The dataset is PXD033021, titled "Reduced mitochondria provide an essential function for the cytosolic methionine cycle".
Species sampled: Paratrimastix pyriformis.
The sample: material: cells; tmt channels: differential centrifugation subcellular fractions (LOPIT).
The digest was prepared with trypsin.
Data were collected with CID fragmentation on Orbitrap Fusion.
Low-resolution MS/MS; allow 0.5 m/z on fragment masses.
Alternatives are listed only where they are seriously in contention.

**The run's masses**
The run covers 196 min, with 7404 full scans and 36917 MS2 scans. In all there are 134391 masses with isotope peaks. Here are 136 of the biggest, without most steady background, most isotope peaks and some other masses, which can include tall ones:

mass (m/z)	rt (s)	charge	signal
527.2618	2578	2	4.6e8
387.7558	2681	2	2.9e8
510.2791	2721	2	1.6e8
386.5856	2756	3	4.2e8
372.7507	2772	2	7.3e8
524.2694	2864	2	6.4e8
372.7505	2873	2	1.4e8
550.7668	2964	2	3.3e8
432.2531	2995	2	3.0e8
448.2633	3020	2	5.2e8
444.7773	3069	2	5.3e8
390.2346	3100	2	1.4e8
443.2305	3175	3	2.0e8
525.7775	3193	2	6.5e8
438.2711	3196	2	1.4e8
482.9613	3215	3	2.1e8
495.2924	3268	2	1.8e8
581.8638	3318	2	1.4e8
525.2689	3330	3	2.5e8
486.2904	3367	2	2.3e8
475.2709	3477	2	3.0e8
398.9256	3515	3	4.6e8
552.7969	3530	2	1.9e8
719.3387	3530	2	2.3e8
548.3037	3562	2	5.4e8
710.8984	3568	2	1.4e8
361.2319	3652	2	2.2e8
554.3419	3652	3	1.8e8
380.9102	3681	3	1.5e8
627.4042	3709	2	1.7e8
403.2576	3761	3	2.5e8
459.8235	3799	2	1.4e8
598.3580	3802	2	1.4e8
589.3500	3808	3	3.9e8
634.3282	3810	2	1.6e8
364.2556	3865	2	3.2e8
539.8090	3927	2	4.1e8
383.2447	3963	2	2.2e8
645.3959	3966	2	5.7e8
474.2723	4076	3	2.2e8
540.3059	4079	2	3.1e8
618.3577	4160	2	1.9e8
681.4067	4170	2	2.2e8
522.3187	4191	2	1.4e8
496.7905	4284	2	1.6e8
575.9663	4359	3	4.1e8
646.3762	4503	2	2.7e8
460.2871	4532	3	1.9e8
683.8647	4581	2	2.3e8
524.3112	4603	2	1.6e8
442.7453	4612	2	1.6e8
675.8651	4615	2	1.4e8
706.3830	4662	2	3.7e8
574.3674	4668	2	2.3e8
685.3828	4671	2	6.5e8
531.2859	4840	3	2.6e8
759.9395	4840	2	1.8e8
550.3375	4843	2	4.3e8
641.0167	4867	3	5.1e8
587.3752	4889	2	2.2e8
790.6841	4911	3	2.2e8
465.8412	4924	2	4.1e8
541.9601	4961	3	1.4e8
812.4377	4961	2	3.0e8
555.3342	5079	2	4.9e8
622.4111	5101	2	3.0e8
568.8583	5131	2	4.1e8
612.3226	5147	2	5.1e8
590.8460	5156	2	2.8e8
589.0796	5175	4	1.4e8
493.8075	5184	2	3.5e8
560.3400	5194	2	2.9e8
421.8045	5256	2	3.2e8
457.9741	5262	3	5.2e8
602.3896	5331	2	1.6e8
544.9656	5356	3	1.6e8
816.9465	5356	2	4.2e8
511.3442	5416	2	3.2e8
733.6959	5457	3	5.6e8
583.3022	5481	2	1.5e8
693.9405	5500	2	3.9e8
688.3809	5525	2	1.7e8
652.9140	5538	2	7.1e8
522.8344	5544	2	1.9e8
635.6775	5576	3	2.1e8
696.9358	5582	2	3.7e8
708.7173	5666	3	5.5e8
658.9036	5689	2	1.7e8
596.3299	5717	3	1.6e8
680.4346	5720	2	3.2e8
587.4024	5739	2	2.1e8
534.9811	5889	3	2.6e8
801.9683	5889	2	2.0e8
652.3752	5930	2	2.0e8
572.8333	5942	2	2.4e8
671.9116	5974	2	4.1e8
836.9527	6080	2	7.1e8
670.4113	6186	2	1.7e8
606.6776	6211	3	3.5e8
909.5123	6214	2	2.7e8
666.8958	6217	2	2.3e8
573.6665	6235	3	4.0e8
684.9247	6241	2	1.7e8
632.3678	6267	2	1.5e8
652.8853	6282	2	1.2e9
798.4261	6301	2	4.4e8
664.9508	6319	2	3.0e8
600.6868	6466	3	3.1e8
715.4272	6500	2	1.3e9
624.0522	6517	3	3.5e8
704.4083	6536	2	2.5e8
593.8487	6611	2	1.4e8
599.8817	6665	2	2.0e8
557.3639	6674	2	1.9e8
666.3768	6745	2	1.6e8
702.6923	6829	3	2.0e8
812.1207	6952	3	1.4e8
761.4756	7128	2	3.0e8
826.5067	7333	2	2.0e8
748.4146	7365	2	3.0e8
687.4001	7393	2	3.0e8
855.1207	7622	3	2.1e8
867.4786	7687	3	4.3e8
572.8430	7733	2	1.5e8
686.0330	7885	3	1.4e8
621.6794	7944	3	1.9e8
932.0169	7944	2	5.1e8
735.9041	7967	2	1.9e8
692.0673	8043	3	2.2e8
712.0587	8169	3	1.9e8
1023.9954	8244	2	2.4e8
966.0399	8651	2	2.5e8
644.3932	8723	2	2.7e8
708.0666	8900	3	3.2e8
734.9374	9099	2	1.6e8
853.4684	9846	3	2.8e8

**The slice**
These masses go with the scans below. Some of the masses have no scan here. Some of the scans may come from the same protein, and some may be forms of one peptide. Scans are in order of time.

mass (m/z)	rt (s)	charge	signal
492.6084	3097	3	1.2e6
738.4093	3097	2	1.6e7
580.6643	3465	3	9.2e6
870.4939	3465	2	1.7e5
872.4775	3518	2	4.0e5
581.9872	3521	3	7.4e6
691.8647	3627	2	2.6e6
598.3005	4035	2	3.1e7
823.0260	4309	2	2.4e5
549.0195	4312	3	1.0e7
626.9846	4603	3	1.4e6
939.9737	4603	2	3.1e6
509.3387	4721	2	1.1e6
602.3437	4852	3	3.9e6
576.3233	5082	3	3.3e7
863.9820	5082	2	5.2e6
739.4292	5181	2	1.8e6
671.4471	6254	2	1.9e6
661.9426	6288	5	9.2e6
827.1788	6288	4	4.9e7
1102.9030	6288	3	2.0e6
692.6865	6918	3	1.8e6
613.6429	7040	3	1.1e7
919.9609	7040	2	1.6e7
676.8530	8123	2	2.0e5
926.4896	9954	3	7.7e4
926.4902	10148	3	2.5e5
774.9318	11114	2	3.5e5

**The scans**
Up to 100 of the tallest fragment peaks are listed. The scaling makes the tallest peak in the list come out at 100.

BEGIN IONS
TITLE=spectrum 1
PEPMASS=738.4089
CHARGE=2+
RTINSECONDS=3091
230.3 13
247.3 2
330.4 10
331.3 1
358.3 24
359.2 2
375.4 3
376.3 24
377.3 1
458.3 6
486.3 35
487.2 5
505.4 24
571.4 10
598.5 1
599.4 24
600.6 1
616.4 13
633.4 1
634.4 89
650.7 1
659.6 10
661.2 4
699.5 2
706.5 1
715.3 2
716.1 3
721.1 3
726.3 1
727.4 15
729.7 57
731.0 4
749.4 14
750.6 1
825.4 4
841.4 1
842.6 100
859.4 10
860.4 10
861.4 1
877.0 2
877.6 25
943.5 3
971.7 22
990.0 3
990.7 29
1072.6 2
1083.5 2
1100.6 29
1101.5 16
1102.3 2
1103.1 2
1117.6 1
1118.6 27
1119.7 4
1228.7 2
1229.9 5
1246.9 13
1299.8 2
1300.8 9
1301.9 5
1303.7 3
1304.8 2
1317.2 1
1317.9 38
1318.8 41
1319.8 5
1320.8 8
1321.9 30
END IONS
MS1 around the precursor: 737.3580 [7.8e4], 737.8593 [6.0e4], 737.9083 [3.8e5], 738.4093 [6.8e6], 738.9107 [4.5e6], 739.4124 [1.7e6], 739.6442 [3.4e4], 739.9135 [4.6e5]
Call: (+229.16)-QQIQDEEK(+229.16)
Assignment confidence: 0.99
Protein: Luminal-binding protein 4 (PAPYR_3039, A0ABQ8UTB7)
Interpreted peaks: 330.4 a1, 358.3 b1, 359.2 b1 M+1, 375.4 y4^2, 376.3 y1, 377.3 y1 M+1, 458.3 a2, 486.3 b2, 487.2 b2 M+1, 505.4 y2, 571.4 a3, 599.4 b3, 600.6 b3 M+1, 616.4 y3-H2O, 634.4 y3, 699.5 a4, 727.4 b4, 729.7 precursor-H2O^2, 749.4 y4, 750.6 y4 M+1, 825.4 b5-NH3, 842.6 b5, 859.4 y5-H2O, 860.4 y5-NH3, 861.4 y5-NH3 M+1, 877.6 y5, 943.5 a6, 971.7 b6, 990.7 y6, 1072.6 a7, 1100.6 b7, 1101.5 b7 M+1, 1118.6 y7, 1119.7 y7 M+1

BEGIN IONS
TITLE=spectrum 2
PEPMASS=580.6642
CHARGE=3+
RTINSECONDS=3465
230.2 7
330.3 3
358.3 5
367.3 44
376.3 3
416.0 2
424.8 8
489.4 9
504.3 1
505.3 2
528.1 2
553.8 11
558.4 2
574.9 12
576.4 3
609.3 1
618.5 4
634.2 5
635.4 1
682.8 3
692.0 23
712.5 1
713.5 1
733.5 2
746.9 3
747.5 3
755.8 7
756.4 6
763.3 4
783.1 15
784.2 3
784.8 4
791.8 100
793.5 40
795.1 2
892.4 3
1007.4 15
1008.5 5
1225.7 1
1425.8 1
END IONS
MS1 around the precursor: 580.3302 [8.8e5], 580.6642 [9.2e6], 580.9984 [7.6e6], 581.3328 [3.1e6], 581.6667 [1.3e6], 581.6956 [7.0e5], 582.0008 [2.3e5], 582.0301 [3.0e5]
Call: (+229.16)-QFEEEDK(+229.16)K(+229.16)
Assignment confidence: 0.99
Protein: Luminal-binding protein 4 (PAPYR_3039, A0ABQ8UTB7)
Interpreted peaks: 330.3 a1, 367.3 y2^2, 376.3 y1, 424.8 y3^2, 489.4 y4^2, 505.3 b2, 553.8 y5^2, 574.9 precursor-H2O^3, 618.5 y6^2, 634.2 b3, 635.4 b3 M+1, 692.0 y7^2, 733.5 y2, 763.3 b4, 892.4 b5, 1007.4 b6, 1008.5 b6 M+1

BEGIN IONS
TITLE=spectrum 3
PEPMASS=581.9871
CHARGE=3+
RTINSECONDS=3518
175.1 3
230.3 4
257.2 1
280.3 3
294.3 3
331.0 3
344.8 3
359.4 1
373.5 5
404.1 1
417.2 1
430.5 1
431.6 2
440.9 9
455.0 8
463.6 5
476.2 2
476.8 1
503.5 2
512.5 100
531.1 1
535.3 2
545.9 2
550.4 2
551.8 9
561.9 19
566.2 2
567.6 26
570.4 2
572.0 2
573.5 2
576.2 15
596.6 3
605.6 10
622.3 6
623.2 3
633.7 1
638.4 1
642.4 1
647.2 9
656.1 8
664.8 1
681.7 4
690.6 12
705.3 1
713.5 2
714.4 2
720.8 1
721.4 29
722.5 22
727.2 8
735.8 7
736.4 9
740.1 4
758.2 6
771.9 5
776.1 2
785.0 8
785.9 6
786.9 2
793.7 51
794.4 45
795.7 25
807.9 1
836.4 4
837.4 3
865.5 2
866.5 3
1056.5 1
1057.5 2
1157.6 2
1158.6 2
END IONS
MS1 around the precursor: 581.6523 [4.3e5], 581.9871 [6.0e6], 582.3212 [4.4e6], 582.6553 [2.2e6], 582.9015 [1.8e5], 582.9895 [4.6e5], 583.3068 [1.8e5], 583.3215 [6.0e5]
Call: (+229.16)-K(+229.16)TGYDVSTC(+57.02)VR
Assignment confidence: 0.99
Protein: Luminal-binding protein 4 (PAPYR_3039, A0ABQ8UTB7)
Interpreted peaks: 175.1 y1, 294.3 b1^2, 344.8 b2^2, 373.5 b3^2, 455.0 b4^2, 512.5 b5^2, 535.3 y4, 561.9 b6^2, 576.2 precursor-H2O^3, 605.6 b7^2, 622.3 y5, 623.2 y5 M+1, 656.1 b8^2, 721.4 y6, 735.8 b9^2, 836.4 y7, 837.4 y7 M+1

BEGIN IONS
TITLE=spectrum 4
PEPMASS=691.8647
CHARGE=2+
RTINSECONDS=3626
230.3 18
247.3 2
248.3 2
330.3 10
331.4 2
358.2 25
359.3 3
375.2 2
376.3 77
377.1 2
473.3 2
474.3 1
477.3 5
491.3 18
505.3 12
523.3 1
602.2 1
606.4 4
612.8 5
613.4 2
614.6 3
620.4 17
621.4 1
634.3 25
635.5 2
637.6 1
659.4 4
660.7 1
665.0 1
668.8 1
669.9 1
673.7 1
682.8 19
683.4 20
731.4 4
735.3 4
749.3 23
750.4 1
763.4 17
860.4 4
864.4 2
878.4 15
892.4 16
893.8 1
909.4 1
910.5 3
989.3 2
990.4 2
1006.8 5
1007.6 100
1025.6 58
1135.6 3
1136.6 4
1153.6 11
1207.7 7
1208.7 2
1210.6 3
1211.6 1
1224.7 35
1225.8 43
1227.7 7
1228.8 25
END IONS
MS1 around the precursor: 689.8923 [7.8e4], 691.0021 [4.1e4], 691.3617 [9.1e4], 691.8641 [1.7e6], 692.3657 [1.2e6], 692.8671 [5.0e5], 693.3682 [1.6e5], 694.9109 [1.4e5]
Relative to scan 2, this peptide measures about 357.26 Da lighter. The peaks in common include that scan's b2, b3, b4, b5, b6 and y1.
Call: (+229.16)-QFEEEDK(+229.16)
Assignment confidence: 0.99
Protein: Luminal-binding protein 4 (PAPYR_3039, A0ABQ8UTB7)
Interpreted peaks: 330.3 a1, 358.2 b1, 376.3 y1, 377.1 y1 M+1, 477.3 a2, 491.3 y2, 505.3 b2, 606.4 a3, 620.4 y3, 621.4 y3 M+1, 634.3 b3, 635.5 b3 M+1, 682.8 precursor-H2O^2, 731.4 y4-H2O, 735.3 a4, 749.3 y4, 750.4 y4 M+1, 763.4 b4, 860.4 y5-H2O, 864.4 a5, 878.4 y5, 892.4 b5, 1007.6 b6, 1025.6 y6

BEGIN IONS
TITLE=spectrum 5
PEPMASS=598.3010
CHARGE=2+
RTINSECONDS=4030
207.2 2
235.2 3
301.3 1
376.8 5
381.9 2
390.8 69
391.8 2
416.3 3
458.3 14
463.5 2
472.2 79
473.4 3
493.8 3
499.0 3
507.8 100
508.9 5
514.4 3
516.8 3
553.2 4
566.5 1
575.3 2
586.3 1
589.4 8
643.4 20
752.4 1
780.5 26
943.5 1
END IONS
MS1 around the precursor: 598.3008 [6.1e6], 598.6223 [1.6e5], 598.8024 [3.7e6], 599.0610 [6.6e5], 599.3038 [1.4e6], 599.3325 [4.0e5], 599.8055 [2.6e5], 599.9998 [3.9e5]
Call: (+229.16)-NGLEHYAY
Assignment confidence: 0.99
Protein: Luminal-binding protein 4 (PAPYR_3039, A0ABQ8UTB7)
Interpreted peaks: 235.2 y2-H2O, 390.8 b5^2, 416.3 y3, 472.2 b6^2, 507.8 b7^2, 514.4 b3, 553.2 y4, 589.4 precursor-H2O^2, 643.4 b4, 780.5 b5, 943.5 b6

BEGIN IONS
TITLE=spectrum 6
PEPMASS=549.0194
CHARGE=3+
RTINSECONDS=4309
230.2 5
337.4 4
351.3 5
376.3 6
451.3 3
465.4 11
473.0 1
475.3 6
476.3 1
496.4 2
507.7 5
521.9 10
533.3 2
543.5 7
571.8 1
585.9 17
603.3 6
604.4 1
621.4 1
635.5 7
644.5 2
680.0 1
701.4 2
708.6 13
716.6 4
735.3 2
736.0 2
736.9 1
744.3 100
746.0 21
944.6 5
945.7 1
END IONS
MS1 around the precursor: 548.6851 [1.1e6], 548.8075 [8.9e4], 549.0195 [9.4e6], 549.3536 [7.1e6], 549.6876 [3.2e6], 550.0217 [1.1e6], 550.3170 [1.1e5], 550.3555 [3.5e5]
Call: (+229.16)-GGK(+229.16)PMIQVK(+229.16)
Assignment confidence: 0.99
Protein: Luminal-binding protein 4 (PAPYR_3039, A0ABQ8UTB7)
Interpreted peaks: 351.3 b3^2, 376.3 y1, 465.4 b5^2, 475.3 y2, 476.3 y2 M+1, 521.9 b6^2, 585.9 b7^2, 603.3 y3, 604.4 y3 M+1, 635.5 b8^2, 701.4 b3, 716.6 y4, 944.6 y6, 945.7 y6 M+1

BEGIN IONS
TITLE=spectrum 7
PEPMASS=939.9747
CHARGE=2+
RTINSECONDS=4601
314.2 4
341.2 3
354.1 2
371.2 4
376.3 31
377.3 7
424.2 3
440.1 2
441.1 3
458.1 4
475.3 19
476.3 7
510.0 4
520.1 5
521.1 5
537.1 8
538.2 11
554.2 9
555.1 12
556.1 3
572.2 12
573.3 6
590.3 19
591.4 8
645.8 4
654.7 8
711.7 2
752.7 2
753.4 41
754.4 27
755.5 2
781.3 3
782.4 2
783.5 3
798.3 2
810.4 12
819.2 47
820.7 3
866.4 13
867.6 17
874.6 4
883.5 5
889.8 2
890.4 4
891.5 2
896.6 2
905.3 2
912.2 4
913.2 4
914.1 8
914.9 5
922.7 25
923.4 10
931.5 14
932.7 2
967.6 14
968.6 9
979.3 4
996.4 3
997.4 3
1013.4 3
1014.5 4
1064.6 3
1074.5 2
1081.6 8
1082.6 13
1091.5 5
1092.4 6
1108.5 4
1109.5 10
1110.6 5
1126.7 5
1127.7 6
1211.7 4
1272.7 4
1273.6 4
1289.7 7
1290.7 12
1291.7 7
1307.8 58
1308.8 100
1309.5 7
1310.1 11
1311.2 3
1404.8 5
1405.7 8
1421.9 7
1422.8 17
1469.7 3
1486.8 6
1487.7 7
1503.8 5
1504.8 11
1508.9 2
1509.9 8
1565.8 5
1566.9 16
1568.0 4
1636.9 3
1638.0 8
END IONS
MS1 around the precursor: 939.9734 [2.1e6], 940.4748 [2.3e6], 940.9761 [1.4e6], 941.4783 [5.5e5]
Call: NQAGSNPENTIYDVK(+229.16)
Assignment confidence: 0.99
Protein: Luminal-binding protein 4 (PAPYR_3039, A0ABQ8UTB7)
Interpreted peaks: 314.2 b3, 354.1 b4-NH3, 371.2 b4, 376.3 y1, 377.3 y1 M+1, 440.1 b5-H2O, 441.1 b5-NH3, 458.1 b5, 475.3 y2, 476.3 y2 M+1, 554.2 b6-H2O, 555.1 b6-NH3, 556.1 b6-NH3 M+1, 572.2 b6, 590.3 y3, 591.4 y3 M+1, 654.7 y9^2, 753.4 y4, 781.3 b8-NH3, 798.3 b8, 819.2 y13^2, 866.4 y5, 967.6 y6, 968.6 y6 M+1, 996.4 b10-NH3, 1013.4 b10, 1064.6 y7-NH3, 1081.6 y7, 1108.5 b11-H2O, 1109.5 b11-NH3, 1110.6 b11-NH3 M+1, 1290.7 y9-NH3, 1291.7 y9-NH3 M+1, 1307.8 y9, 1508.9 y11, 1565.8 y12, 1636.9 y13

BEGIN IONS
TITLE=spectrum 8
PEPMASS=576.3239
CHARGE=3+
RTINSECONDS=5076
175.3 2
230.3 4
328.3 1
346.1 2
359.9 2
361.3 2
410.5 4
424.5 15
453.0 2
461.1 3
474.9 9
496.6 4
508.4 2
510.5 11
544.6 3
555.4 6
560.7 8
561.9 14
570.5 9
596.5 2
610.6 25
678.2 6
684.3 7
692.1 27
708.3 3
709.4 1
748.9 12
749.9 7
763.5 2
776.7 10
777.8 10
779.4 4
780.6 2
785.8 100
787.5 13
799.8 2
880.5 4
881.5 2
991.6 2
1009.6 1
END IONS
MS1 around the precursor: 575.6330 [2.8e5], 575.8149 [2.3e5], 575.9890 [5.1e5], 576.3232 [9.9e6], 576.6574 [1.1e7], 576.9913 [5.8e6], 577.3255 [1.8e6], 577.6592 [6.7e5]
Call: (+229.16)-MK(+229.16)ETAEAYLGR
Assignment confidence: 0.99
Protein: Luminal-binding protein 4 (PAPYR_3039, A0ABQ8UTB7)
Interpreted peaks: 359.9 b2^2, 361.3 b1, 424.5 b3^2, 474.9 b4^2, 510.5 b5^2, 570.5 precursor-H2O^3, 610.6 b7^2, 684.3 y10^2, 692.1 b8^2, 708.3 y6, 709.4 y6 M+1, 748.9 b9^2, 776.7 b10^2, 779.4 y7, 880.5 y8, 881.5 y8 M+1, 1009.6 y9

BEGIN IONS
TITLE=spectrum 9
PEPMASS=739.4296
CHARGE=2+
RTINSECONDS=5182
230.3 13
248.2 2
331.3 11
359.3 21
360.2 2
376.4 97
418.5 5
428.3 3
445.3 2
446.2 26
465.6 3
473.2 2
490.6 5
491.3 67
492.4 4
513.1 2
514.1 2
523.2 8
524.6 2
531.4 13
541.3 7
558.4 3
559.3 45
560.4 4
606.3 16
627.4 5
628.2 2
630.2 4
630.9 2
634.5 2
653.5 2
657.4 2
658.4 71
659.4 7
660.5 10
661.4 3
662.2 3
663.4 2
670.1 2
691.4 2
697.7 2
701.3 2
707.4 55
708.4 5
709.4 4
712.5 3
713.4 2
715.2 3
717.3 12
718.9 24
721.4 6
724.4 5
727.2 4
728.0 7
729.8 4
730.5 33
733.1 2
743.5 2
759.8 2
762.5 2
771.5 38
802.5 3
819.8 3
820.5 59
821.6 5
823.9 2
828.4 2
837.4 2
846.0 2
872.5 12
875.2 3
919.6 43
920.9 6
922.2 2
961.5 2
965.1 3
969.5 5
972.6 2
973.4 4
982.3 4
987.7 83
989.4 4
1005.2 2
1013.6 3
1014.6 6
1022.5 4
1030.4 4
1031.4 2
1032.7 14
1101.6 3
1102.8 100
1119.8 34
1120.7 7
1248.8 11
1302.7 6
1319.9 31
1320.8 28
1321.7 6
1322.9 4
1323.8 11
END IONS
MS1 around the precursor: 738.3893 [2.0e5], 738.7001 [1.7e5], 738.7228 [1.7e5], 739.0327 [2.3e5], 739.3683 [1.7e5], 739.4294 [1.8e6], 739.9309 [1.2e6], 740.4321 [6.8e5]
Call: (+229.16)-ESIVITN(+0.98)DK(+229.16)
Assignment confidence: 0.99
Protein: Luminal-binding protein 4 (PAPYR_3039, A0ABQ8UTB7)
Interpreted peaks: 331.3 a1, 359.3 b1 or y1-NH3, 376.4 y1, 428.3 b2-H2O, 446.2 b2, 491.3 y2, 492.4 y2 M+1, 531.4 a3, 541.3 b3-H2O, 559.3 b3, 606.3 y3, 658.4 b4, 659.4 b4 M+1, 707.4 y4, 708.4 y4 M+1, 730.5 precursor-H2O^2, 771.5 b5, 802.5 y5-H2O, 820.5 y5, 821.6 y5 M+1, 872.5 b6, 919.6 y6, 969.5 b7-H2O, 987.7 b7, 1014.6 y7-H2O, 1032.7 y7, 1101.6 y8-H2O, 1102.8 b8, 1119.8 y8, 1120.7 y8 M+1

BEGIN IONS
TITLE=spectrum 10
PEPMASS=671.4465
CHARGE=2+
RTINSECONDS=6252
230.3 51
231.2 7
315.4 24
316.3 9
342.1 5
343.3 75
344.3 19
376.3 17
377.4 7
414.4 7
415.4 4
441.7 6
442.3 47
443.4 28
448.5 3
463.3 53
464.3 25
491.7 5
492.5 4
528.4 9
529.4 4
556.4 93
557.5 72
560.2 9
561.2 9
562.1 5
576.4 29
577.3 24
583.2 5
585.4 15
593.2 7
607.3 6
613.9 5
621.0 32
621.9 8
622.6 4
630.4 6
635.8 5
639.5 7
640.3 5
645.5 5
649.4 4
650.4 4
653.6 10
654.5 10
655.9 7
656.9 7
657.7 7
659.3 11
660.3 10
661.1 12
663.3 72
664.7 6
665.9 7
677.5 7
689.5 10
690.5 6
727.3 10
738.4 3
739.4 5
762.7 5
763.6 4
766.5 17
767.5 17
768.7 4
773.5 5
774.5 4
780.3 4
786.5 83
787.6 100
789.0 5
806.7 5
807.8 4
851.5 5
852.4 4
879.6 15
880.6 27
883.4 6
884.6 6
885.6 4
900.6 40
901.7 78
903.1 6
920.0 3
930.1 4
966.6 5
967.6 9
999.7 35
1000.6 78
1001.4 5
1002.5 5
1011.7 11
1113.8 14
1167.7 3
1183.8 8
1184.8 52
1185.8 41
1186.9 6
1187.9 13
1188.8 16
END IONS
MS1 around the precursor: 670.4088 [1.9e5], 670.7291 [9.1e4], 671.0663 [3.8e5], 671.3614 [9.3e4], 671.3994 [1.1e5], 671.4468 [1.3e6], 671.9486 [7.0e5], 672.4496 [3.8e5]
Call: (+229.16)-IVNPIISK(+229.16)
Assignment confidence: 0.99
Protein: Luminal-binding protein 4 (PAPYR_3039, A0ABQ8UTB7)
Interpreted peaks: 315.4 a1, 343.3 b1, 376.3 y1, 414.4 a2, 442.3 b2, 463.3 y2, 528.4 a3, 556.4 b3, 576.4 y3, 689.5 y4, 766.5 b5, 786.5 y5, 879.6 b6, 900.6 y6, 966.6 b7, 999.7 y7

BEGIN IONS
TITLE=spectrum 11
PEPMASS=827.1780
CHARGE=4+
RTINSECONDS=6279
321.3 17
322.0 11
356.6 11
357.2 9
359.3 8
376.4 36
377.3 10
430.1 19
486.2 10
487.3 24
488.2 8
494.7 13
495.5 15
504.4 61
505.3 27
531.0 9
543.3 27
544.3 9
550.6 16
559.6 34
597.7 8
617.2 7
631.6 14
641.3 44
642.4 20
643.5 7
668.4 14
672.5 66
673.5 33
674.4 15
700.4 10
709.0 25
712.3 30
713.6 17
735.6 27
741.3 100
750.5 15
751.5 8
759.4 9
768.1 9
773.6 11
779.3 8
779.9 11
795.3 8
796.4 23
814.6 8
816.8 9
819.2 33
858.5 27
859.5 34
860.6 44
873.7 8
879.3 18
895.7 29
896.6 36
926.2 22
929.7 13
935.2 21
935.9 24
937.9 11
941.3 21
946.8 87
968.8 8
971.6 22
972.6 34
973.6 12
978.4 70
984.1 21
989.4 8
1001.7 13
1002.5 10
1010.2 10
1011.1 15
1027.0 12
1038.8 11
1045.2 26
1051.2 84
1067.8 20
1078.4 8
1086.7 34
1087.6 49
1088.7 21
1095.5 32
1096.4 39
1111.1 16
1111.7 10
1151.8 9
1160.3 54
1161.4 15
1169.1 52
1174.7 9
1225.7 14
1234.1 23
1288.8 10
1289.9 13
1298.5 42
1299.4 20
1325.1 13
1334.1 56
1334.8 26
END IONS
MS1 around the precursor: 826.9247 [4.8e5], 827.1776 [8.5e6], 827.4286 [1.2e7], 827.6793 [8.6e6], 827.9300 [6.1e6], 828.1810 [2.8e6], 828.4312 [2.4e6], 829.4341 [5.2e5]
Call: (+229.16)-EAIEWLDSNQTAEK(+229.16)DEFEAHQK(+229.16)
Assignment confidence: 0.99
Protein: Luminal-binding protein 4 (PAPYR_3039, A0ABQ8UTB7)
Interpreted peaks: 321.3 y3^2, 359.3 b1, 376.4 y1, 377.3 y1 M+1, 504.4 y2, 505.3 y2 M+1, 543.3 b3, 544.3 b3 M+1, 559.6 y7^2, 597.7 y11^3, 617.2 y8^2, 641.3 y3, 642.4 y3 M+1, 672.5 b4, 673.5 b4 M+1, 858.5 b5, 895.7 y11^2, 971.6 b6, 1010.2 y13^2, 1086.7 b7, 1095.5 b15^2, 1288.8 b18-H2O^2

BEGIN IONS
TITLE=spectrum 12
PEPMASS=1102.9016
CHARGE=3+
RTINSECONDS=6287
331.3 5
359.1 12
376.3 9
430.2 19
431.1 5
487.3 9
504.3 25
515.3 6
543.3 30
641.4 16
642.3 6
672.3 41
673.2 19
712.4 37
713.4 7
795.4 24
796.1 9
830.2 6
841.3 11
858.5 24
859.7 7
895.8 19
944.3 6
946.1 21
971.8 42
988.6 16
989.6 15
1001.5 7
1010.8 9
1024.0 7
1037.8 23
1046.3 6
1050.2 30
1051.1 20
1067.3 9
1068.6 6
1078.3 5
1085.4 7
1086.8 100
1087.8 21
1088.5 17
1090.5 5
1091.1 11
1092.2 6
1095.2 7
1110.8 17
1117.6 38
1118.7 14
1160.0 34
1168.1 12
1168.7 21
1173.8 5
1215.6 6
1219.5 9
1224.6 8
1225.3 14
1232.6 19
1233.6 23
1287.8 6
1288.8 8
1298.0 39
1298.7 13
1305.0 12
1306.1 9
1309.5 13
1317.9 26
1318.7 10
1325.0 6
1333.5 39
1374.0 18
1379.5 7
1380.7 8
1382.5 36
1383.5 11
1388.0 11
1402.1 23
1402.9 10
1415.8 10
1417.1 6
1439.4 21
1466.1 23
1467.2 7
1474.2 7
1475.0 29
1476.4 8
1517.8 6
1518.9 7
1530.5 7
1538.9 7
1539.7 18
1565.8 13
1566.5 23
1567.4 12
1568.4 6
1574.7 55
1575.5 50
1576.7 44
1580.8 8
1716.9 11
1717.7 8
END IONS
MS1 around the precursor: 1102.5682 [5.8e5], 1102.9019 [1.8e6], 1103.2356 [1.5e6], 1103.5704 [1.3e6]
Call: (+229.16)-EAIEWLDSN(+0.98)QTAEK(+229.16)DEFEAHQK(+229.16)
Assignment confidence: 0.30
Other possibilities: (+229.16)-EAIEWLDSNQ(+0.98)TAEK(+229.16)DEFEAHQK(+229.16) (prob. 0.30); (+229.16)-EAIEWLDSNQTAEK(+229.16)DEFEAHQK(+229.16) via the M+1 peak (prob. 0.25)
Either deamidation, or the instrument picked a heavier isotope.
Protein: Luminal-binding protein 4 (PAPYR_3039, A0ABQ8UTB7)
Interpreted peaks (first sequence): 331.3 a1, 359.1 b1, 376.3 y1, 430.2 b2, 431.1 b2 M+1, 487.3 y2-NH3, 504.3 y2, 515.3 a3, 543.3 b3, 641.4 y3, 642.3 y3 M+1, 672.3 b4, 673.2 b4 M+1, 712.4 y4, 713.4 y4 M+1, 858.5 b5, 859.7 b5 M+1, 895.8 y11^2, 946.1 y12^2, 988.6 y6, 1068.6 b7-H2O, 1086.8 b15-H2O^2, 1117.6 y7, 1118.7 y7 M+1, 1160.0 b16^2, 1168.7 y16^2, 1215.6 y8-NH3, 1225.3 y17^2, 1232.6 y8, 1233.6 b17^2, 1298.0 b18^2, 1333.5 b19^2, 1382.5 y19^2, 1402.1 b20^2, 1439.4 y20^2, 1475.0 y21^2, 1517.8 b11, 1518.9 b11 M+1

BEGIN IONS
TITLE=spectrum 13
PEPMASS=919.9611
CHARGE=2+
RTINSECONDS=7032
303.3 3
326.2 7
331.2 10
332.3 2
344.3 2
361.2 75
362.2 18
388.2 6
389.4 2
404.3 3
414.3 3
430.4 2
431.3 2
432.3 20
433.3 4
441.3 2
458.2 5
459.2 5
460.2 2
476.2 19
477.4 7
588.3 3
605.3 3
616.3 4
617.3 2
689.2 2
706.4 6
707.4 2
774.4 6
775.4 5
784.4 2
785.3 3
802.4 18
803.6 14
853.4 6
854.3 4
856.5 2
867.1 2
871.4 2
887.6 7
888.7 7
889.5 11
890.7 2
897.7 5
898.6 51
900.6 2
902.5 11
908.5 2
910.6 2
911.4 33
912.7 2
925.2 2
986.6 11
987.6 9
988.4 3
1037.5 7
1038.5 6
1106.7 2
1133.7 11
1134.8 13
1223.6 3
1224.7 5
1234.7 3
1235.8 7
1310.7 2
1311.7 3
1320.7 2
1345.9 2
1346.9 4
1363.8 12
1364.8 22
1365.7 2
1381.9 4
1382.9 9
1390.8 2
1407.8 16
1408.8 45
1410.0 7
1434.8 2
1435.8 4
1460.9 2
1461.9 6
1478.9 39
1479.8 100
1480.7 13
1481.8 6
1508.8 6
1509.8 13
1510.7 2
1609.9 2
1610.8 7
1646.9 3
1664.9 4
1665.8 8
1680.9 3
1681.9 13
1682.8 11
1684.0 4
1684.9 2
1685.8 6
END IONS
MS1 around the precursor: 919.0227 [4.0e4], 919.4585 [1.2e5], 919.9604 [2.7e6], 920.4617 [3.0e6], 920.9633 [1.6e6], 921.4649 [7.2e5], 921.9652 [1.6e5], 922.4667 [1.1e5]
Call: (+229.16)-TTPSWIAFTEN(+0.98)GER
Assignment confidence: 0.99
Protein: Luminal-binding protein 4 (PAPYR_3039, A0ABQ8UTB7)
Interpreted peaks: 303.3 a1, 331.2 b1, 344.3 y3-NH3, 361.2 y3, 362.2 y3 M+1, 404.3 a2, 414.3 b2-H2O, 432.3 b2, 433.3 b2 M+1, 458.2 y4-H2O, 459.2 y4-NH3, 460.2 y4-NH3 M+1, 476.2 y4, 605.3 y5, 616.3 b4, 617.3 b4 M+1, 706.4 y6, 707.4 y6 M+1, 774.4 a5, 802.4 b5, 853.4 y7, 854.3 y7 M+1, 887.6 a6, 897.7 b6-H2O, 986.6 b7, 1037.5 y9, 1133.7 b8, 1223.6 y10, 1234.7 b9, 1310.7 y11, 1363.8 b10, 1407.8 y12, 1461.9 b11-NH3, 1478.9 b11, 1508.8 y13, 1646.9 b13-H2O, 1664.9 b13

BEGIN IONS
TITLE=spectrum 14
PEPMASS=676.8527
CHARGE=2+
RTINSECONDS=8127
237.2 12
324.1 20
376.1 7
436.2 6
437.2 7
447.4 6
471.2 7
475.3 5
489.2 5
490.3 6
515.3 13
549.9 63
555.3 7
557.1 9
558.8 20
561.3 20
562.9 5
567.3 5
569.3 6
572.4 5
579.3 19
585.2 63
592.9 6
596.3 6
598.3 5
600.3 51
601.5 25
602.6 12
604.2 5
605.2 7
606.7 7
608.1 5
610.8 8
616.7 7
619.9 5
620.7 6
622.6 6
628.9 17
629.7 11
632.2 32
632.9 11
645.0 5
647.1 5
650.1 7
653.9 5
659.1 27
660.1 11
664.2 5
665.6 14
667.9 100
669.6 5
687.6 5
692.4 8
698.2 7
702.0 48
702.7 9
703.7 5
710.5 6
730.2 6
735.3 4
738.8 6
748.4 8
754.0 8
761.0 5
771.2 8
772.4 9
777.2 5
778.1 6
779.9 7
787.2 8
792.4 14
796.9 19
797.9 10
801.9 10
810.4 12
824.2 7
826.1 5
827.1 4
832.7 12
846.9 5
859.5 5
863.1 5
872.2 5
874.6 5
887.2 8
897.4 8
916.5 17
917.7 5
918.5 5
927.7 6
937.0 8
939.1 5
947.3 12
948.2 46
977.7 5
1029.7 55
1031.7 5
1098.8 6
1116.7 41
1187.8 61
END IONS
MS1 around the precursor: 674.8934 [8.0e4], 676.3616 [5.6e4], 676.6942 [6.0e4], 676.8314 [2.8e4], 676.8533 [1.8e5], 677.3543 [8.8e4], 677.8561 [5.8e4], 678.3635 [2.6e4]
Call: (+229.16)-LFAPEELSAM(+15.99)
Assignment confidence: 0.99
Protein: Luminal-binding protein 4 (PAPYR_3039, A0ABQ8UTB7)
Interpreted peaks: 237.2 y2, 324.1 y3, 437.2 y4, 490.3 b2, 561.3 b3, 667.9 precursor-H2O^2, 792.4 y7, 916.5 b6, 917.7 b6 M+1, 1029.7 b7, 1116.7 b8, 1187.8 b9

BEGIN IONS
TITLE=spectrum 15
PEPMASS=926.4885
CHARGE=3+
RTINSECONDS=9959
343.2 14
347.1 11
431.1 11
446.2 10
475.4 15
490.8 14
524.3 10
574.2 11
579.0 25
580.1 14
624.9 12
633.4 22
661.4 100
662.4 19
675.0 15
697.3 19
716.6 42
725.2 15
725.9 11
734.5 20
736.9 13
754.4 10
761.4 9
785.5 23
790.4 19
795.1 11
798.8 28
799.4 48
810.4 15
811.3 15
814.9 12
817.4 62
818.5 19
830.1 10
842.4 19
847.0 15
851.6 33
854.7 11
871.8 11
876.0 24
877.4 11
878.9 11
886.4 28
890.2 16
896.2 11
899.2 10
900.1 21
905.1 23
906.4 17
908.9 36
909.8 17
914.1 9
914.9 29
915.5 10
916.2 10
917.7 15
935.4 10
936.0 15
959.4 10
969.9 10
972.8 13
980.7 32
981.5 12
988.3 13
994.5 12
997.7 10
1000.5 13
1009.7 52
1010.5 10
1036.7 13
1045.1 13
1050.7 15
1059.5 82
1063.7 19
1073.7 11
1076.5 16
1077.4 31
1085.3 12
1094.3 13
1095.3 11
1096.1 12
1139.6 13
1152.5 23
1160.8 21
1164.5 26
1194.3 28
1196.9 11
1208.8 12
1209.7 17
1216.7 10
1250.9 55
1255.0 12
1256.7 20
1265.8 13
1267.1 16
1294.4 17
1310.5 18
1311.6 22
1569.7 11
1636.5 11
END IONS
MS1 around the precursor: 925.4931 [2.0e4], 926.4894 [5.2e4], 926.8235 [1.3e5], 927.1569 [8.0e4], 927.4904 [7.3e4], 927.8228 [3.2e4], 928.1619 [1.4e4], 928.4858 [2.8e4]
Call: (+229.16)-ITGPVIGIDLGTTFSC(+57.02)VGVWQN(+0.98)GR
Assignment confidence: 0.75
Other possibilities: (+229.16)-ITGPVIGIDLGTTFSC(+57.02)VGVWQ(+0.98)NGR (prob. 0.20)
Same sequence; the site is what is uncertain.
Protein: Luminal-binding protein 4 (PAPYR_3039, A0ABQ8UTB7)
Interpreted peaks (first sequence): 343.2 b1, 347.1 y3, 475.4 y4, 661.4 y5, 662.4 y5 M+1, 697.3 b5 or y12-H2O^2, 734.5 b13^2, 785.5 y14^2, 799.4 y7-H2O, 817.4 y7, 818.5 y7 M+1, 851.6 b15^2, 980.7 b8, 1009.7 b18^2, 1059.5 b19^2 or y9-NH3, 1076.5 y9, 1208.8 b10, 1265.8 b11, 1310.5 y11, 1569.7 y14

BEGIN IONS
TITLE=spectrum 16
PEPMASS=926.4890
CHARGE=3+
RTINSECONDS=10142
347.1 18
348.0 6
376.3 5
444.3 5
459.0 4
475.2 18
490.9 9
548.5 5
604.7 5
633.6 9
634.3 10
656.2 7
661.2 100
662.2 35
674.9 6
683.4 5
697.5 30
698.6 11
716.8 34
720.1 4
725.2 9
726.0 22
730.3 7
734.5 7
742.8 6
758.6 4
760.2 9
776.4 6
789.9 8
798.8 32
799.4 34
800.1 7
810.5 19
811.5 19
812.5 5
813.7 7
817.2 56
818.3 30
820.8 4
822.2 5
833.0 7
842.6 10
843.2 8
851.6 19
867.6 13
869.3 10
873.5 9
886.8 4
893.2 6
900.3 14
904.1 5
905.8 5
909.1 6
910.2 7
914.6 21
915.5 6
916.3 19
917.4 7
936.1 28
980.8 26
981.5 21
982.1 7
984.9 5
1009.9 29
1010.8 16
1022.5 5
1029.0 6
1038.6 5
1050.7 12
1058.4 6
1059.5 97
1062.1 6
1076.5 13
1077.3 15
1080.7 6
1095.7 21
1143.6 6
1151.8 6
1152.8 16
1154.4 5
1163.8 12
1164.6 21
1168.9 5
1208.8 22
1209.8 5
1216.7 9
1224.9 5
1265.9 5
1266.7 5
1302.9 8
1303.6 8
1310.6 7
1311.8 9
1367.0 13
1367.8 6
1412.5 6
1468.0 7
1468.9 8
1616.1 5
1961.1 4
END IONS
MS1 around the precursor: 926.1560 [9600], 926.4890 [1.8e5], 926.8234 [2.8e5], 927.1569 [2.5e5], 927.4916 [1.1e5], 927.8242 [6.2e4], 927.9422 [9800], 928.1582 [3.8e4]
Call: (+229.16)-ITGPVIGIDLGTTFSC(+57.02)VGVWQN(+0.98)GR
Assignment confidence: 0.75
Other possibilities: (+229.16)-ITGPVIGIDLGTTFSC(+57.02)VGVWQ(+0.98)NGR (prob. 0.20)
Same sequence; the site is what is uncertain.
Protein: Luminal-binding protein 4 (PAPYR_3039, A0ABQ8UTB7)
Interpreted peaks (first sequence): 347.1 y3, 444.3 b2, 475.2 y4, 490.9 b8^2, 633.6 b11^2, 661.2 y5, 662.2 y5 M+1, 674.9 b12-H2O^2, 697.5 b5, 698.6 b5 M+1, 734.5 b13^2, 760.2 y6, 798.8 b14-H2O^2, 799.4 y7-H2O, 810.5 b6, 817.2 y7, 818.3 y7 M+1, 851.6 b15^2, 867.6 b7, 916.3 y8, 917.4 y8 M+1, 980.8 b8, 981.5 b17^2, 1009.9 b18^2, 1058.4 y9-H2O, 1059.5 b19^2 or y9-NH3, 1076.5 y9, 1095.7 b9, 1163.8 y10, 1208.8 b10, 1209.8 b10 M+1, 1265.9 b11, 1310.6 y11, 1367.0 b12, 1468.0 b13, 1961.1 b17

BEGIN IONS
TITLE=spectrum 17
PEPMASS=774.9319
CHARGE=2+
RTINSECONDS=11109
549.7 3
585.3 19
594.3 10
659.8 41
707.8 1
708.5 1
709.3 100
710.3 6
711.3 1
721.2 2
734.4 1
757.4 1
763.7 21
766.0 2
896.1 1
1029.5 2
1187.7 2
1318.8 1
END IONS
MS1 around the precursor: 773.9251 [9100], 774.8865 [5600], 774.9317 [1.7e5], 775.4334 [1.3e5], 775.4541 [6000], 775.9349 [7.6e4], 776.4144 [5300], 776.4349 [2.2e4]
Call: (+229.16)-LFAPEELSAMVL
Assignment confidence: 0.90
Protein: Luminal-binding protein 4 (PAPYR_3039, A0ABQ8UTB7)
Interpreted peaks: 766.0 precursor-H2O^2, 1187.7 b9, 1318.8 b10

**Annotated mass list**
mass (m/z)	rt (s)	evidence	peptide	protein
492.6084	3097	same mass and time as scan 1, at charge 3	(+229.16)-QQIQDEEK(+229.16)	Luminal-binding protein 4 (A0ABQ8UTB7)
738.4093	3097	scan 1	(+229.16)-QQIQDEEK(+229.16)	Luminal-binding protein 4 (A0ABQ8UTB7)
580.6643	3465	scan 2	(+229.16)-QFEEEDK(+229.16)K(+229.16)	Luminal-binding protein 4 (A0ABQ8UTB7)
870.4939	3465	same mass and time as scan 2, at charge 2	(+229.16)-QFEEEDK(+229.16)K(+229.16)	Luminal-binding protein 4 (A0ABQ8UTB7)
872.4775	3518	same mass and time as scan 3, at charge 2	(+229.16)-K(+229.16)TGYDVSTC(+57.02)VR	Luminal-binding protein 4 (A0ABQ8UTB7)
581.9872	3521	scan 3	(+229.16)-K(+229.16)TGYDVSTC(+57.02)VR	Luminal-binding protein 4 (A0ABQ8UTB7)
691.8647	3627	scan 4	(+229.16)-QFEEEDK(+229.16)	Luminal-binding protein 4 (A0ABQ8UTB7)
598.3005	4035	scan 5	(+229.16)-NGLEHYAY	Luminal-binding protein 4 (A0ABQ8UTB7)
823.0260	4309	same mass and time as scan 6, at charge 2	(+229.16)-GGK(+229.16)PMIQVK(+229.16)	Luminal-binding protein 4 (A0ABQ8UTB7)
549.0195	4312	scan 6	(+229.16)-GGK(+229.16)PMIQVK(+229.16)	Luminal-binding protein 4 (A0ABQ8UTB7)
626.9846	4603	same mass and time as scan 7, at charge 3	NQAGSNPENTIYDVK(+229.16)	Luminal-binding protein 4 (A0ABQ8UTB7)
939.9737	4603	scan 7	NQAGSNPENTIYDVK(+229.16)	Luminal-binding protein 4 (A0ABQ8UTB7)
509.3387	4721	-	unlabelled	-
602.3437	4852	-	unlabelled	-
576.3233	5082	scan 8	(+229.16)-MK(+229.16)ETAEAYLGR	Luminal-binding protein 4 (A0ABQ8UTB7)
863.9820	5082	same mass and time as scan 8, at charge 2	(+229.16)-MK(+229.16)ETAEAYLGR	Luminal-binding protein 4 (A0ABQ8UTB7)
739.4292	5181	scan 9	(+229.16)-ESIVITN(+0.98)DK(+229.16)	Luminal-binding protein 4 (A0ABQ8UTB7)
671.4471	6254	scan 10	(+229.16)-IVNPIISK(+229.16)	Luminal-binding protein 4 (A0ABQ8UTB7)
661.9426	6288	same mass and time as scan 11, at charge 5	(+229.16)-EAIEWLDSNQTAEK(+229.16)DEFEAHQK(+229.16)	Luminal-binding protein 4 (A0ABQ8UTB7)
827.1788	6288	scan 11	(+229.16)-EAIEWLDSNQTAEK(+229.16)DEFEAHQK(+229.16)	Luminal-binding protein 4 (A0ABQ8UTB7)
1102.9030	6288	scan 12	(+229.16)-EAIEWLDSN(+0.98)QTAEK(+229.16)DEFEAHQK(+229.16) (uncertain)	Luminal-binding protein 4 (A0ABQ8UTB7)
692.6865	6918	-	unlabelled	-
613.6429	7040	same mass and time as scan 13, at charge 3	(+229.16)-TTPSWIAFTEN(+0.98)GER	Luminal-binding protein 4 (A0ABQ8UTB7)
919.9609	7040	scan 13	(+229.16)-TTPSWIAFTEN(+0.98)GER	Luminal-binding protein 4 (A0ABQ8UTB7)
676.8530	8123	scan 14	(+229.16)-LFAPEELSAM(+15.99)	Luminal-binding protein 4 (A0ABQ8UTB7)
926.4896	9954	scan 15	(+229.16)-ITGPVIGIDLGTTFSC(+57.02)VGVWQN(+0.98)GR (site uncertain)	Luminal-binding protein 4 (A0ABQ8UTB7)
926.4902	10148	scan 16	(+229.16)-ITGPVIGIDLGTTFSC(+57.02)VGVWQN(+0.98)GR (site uncertain)	Luminal-binding protein 4 (A0ABQ8UTB7)
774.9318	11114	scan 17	(+229.16)-LFAPEELSAMVL	Luminal-binding protein 4 (A0ABQ8UTB7)

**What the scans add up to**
- Scans 1, 2, 3, 4, 5, 6, 7, 8, 9, 10, 11, 12, 13, 14, 15, 16 and 17: 15 peptides of Luminal-binding protein 4 (PAPYR_3039, A0ABQ8UTB7). These scans cover residues 132-155, 167-180, 188-202, 229-237, 244-255, 258-268, 379-389, 628-636, 653-660, 669-676, 680-687, 706-727 and 732-739 of its 764 residues.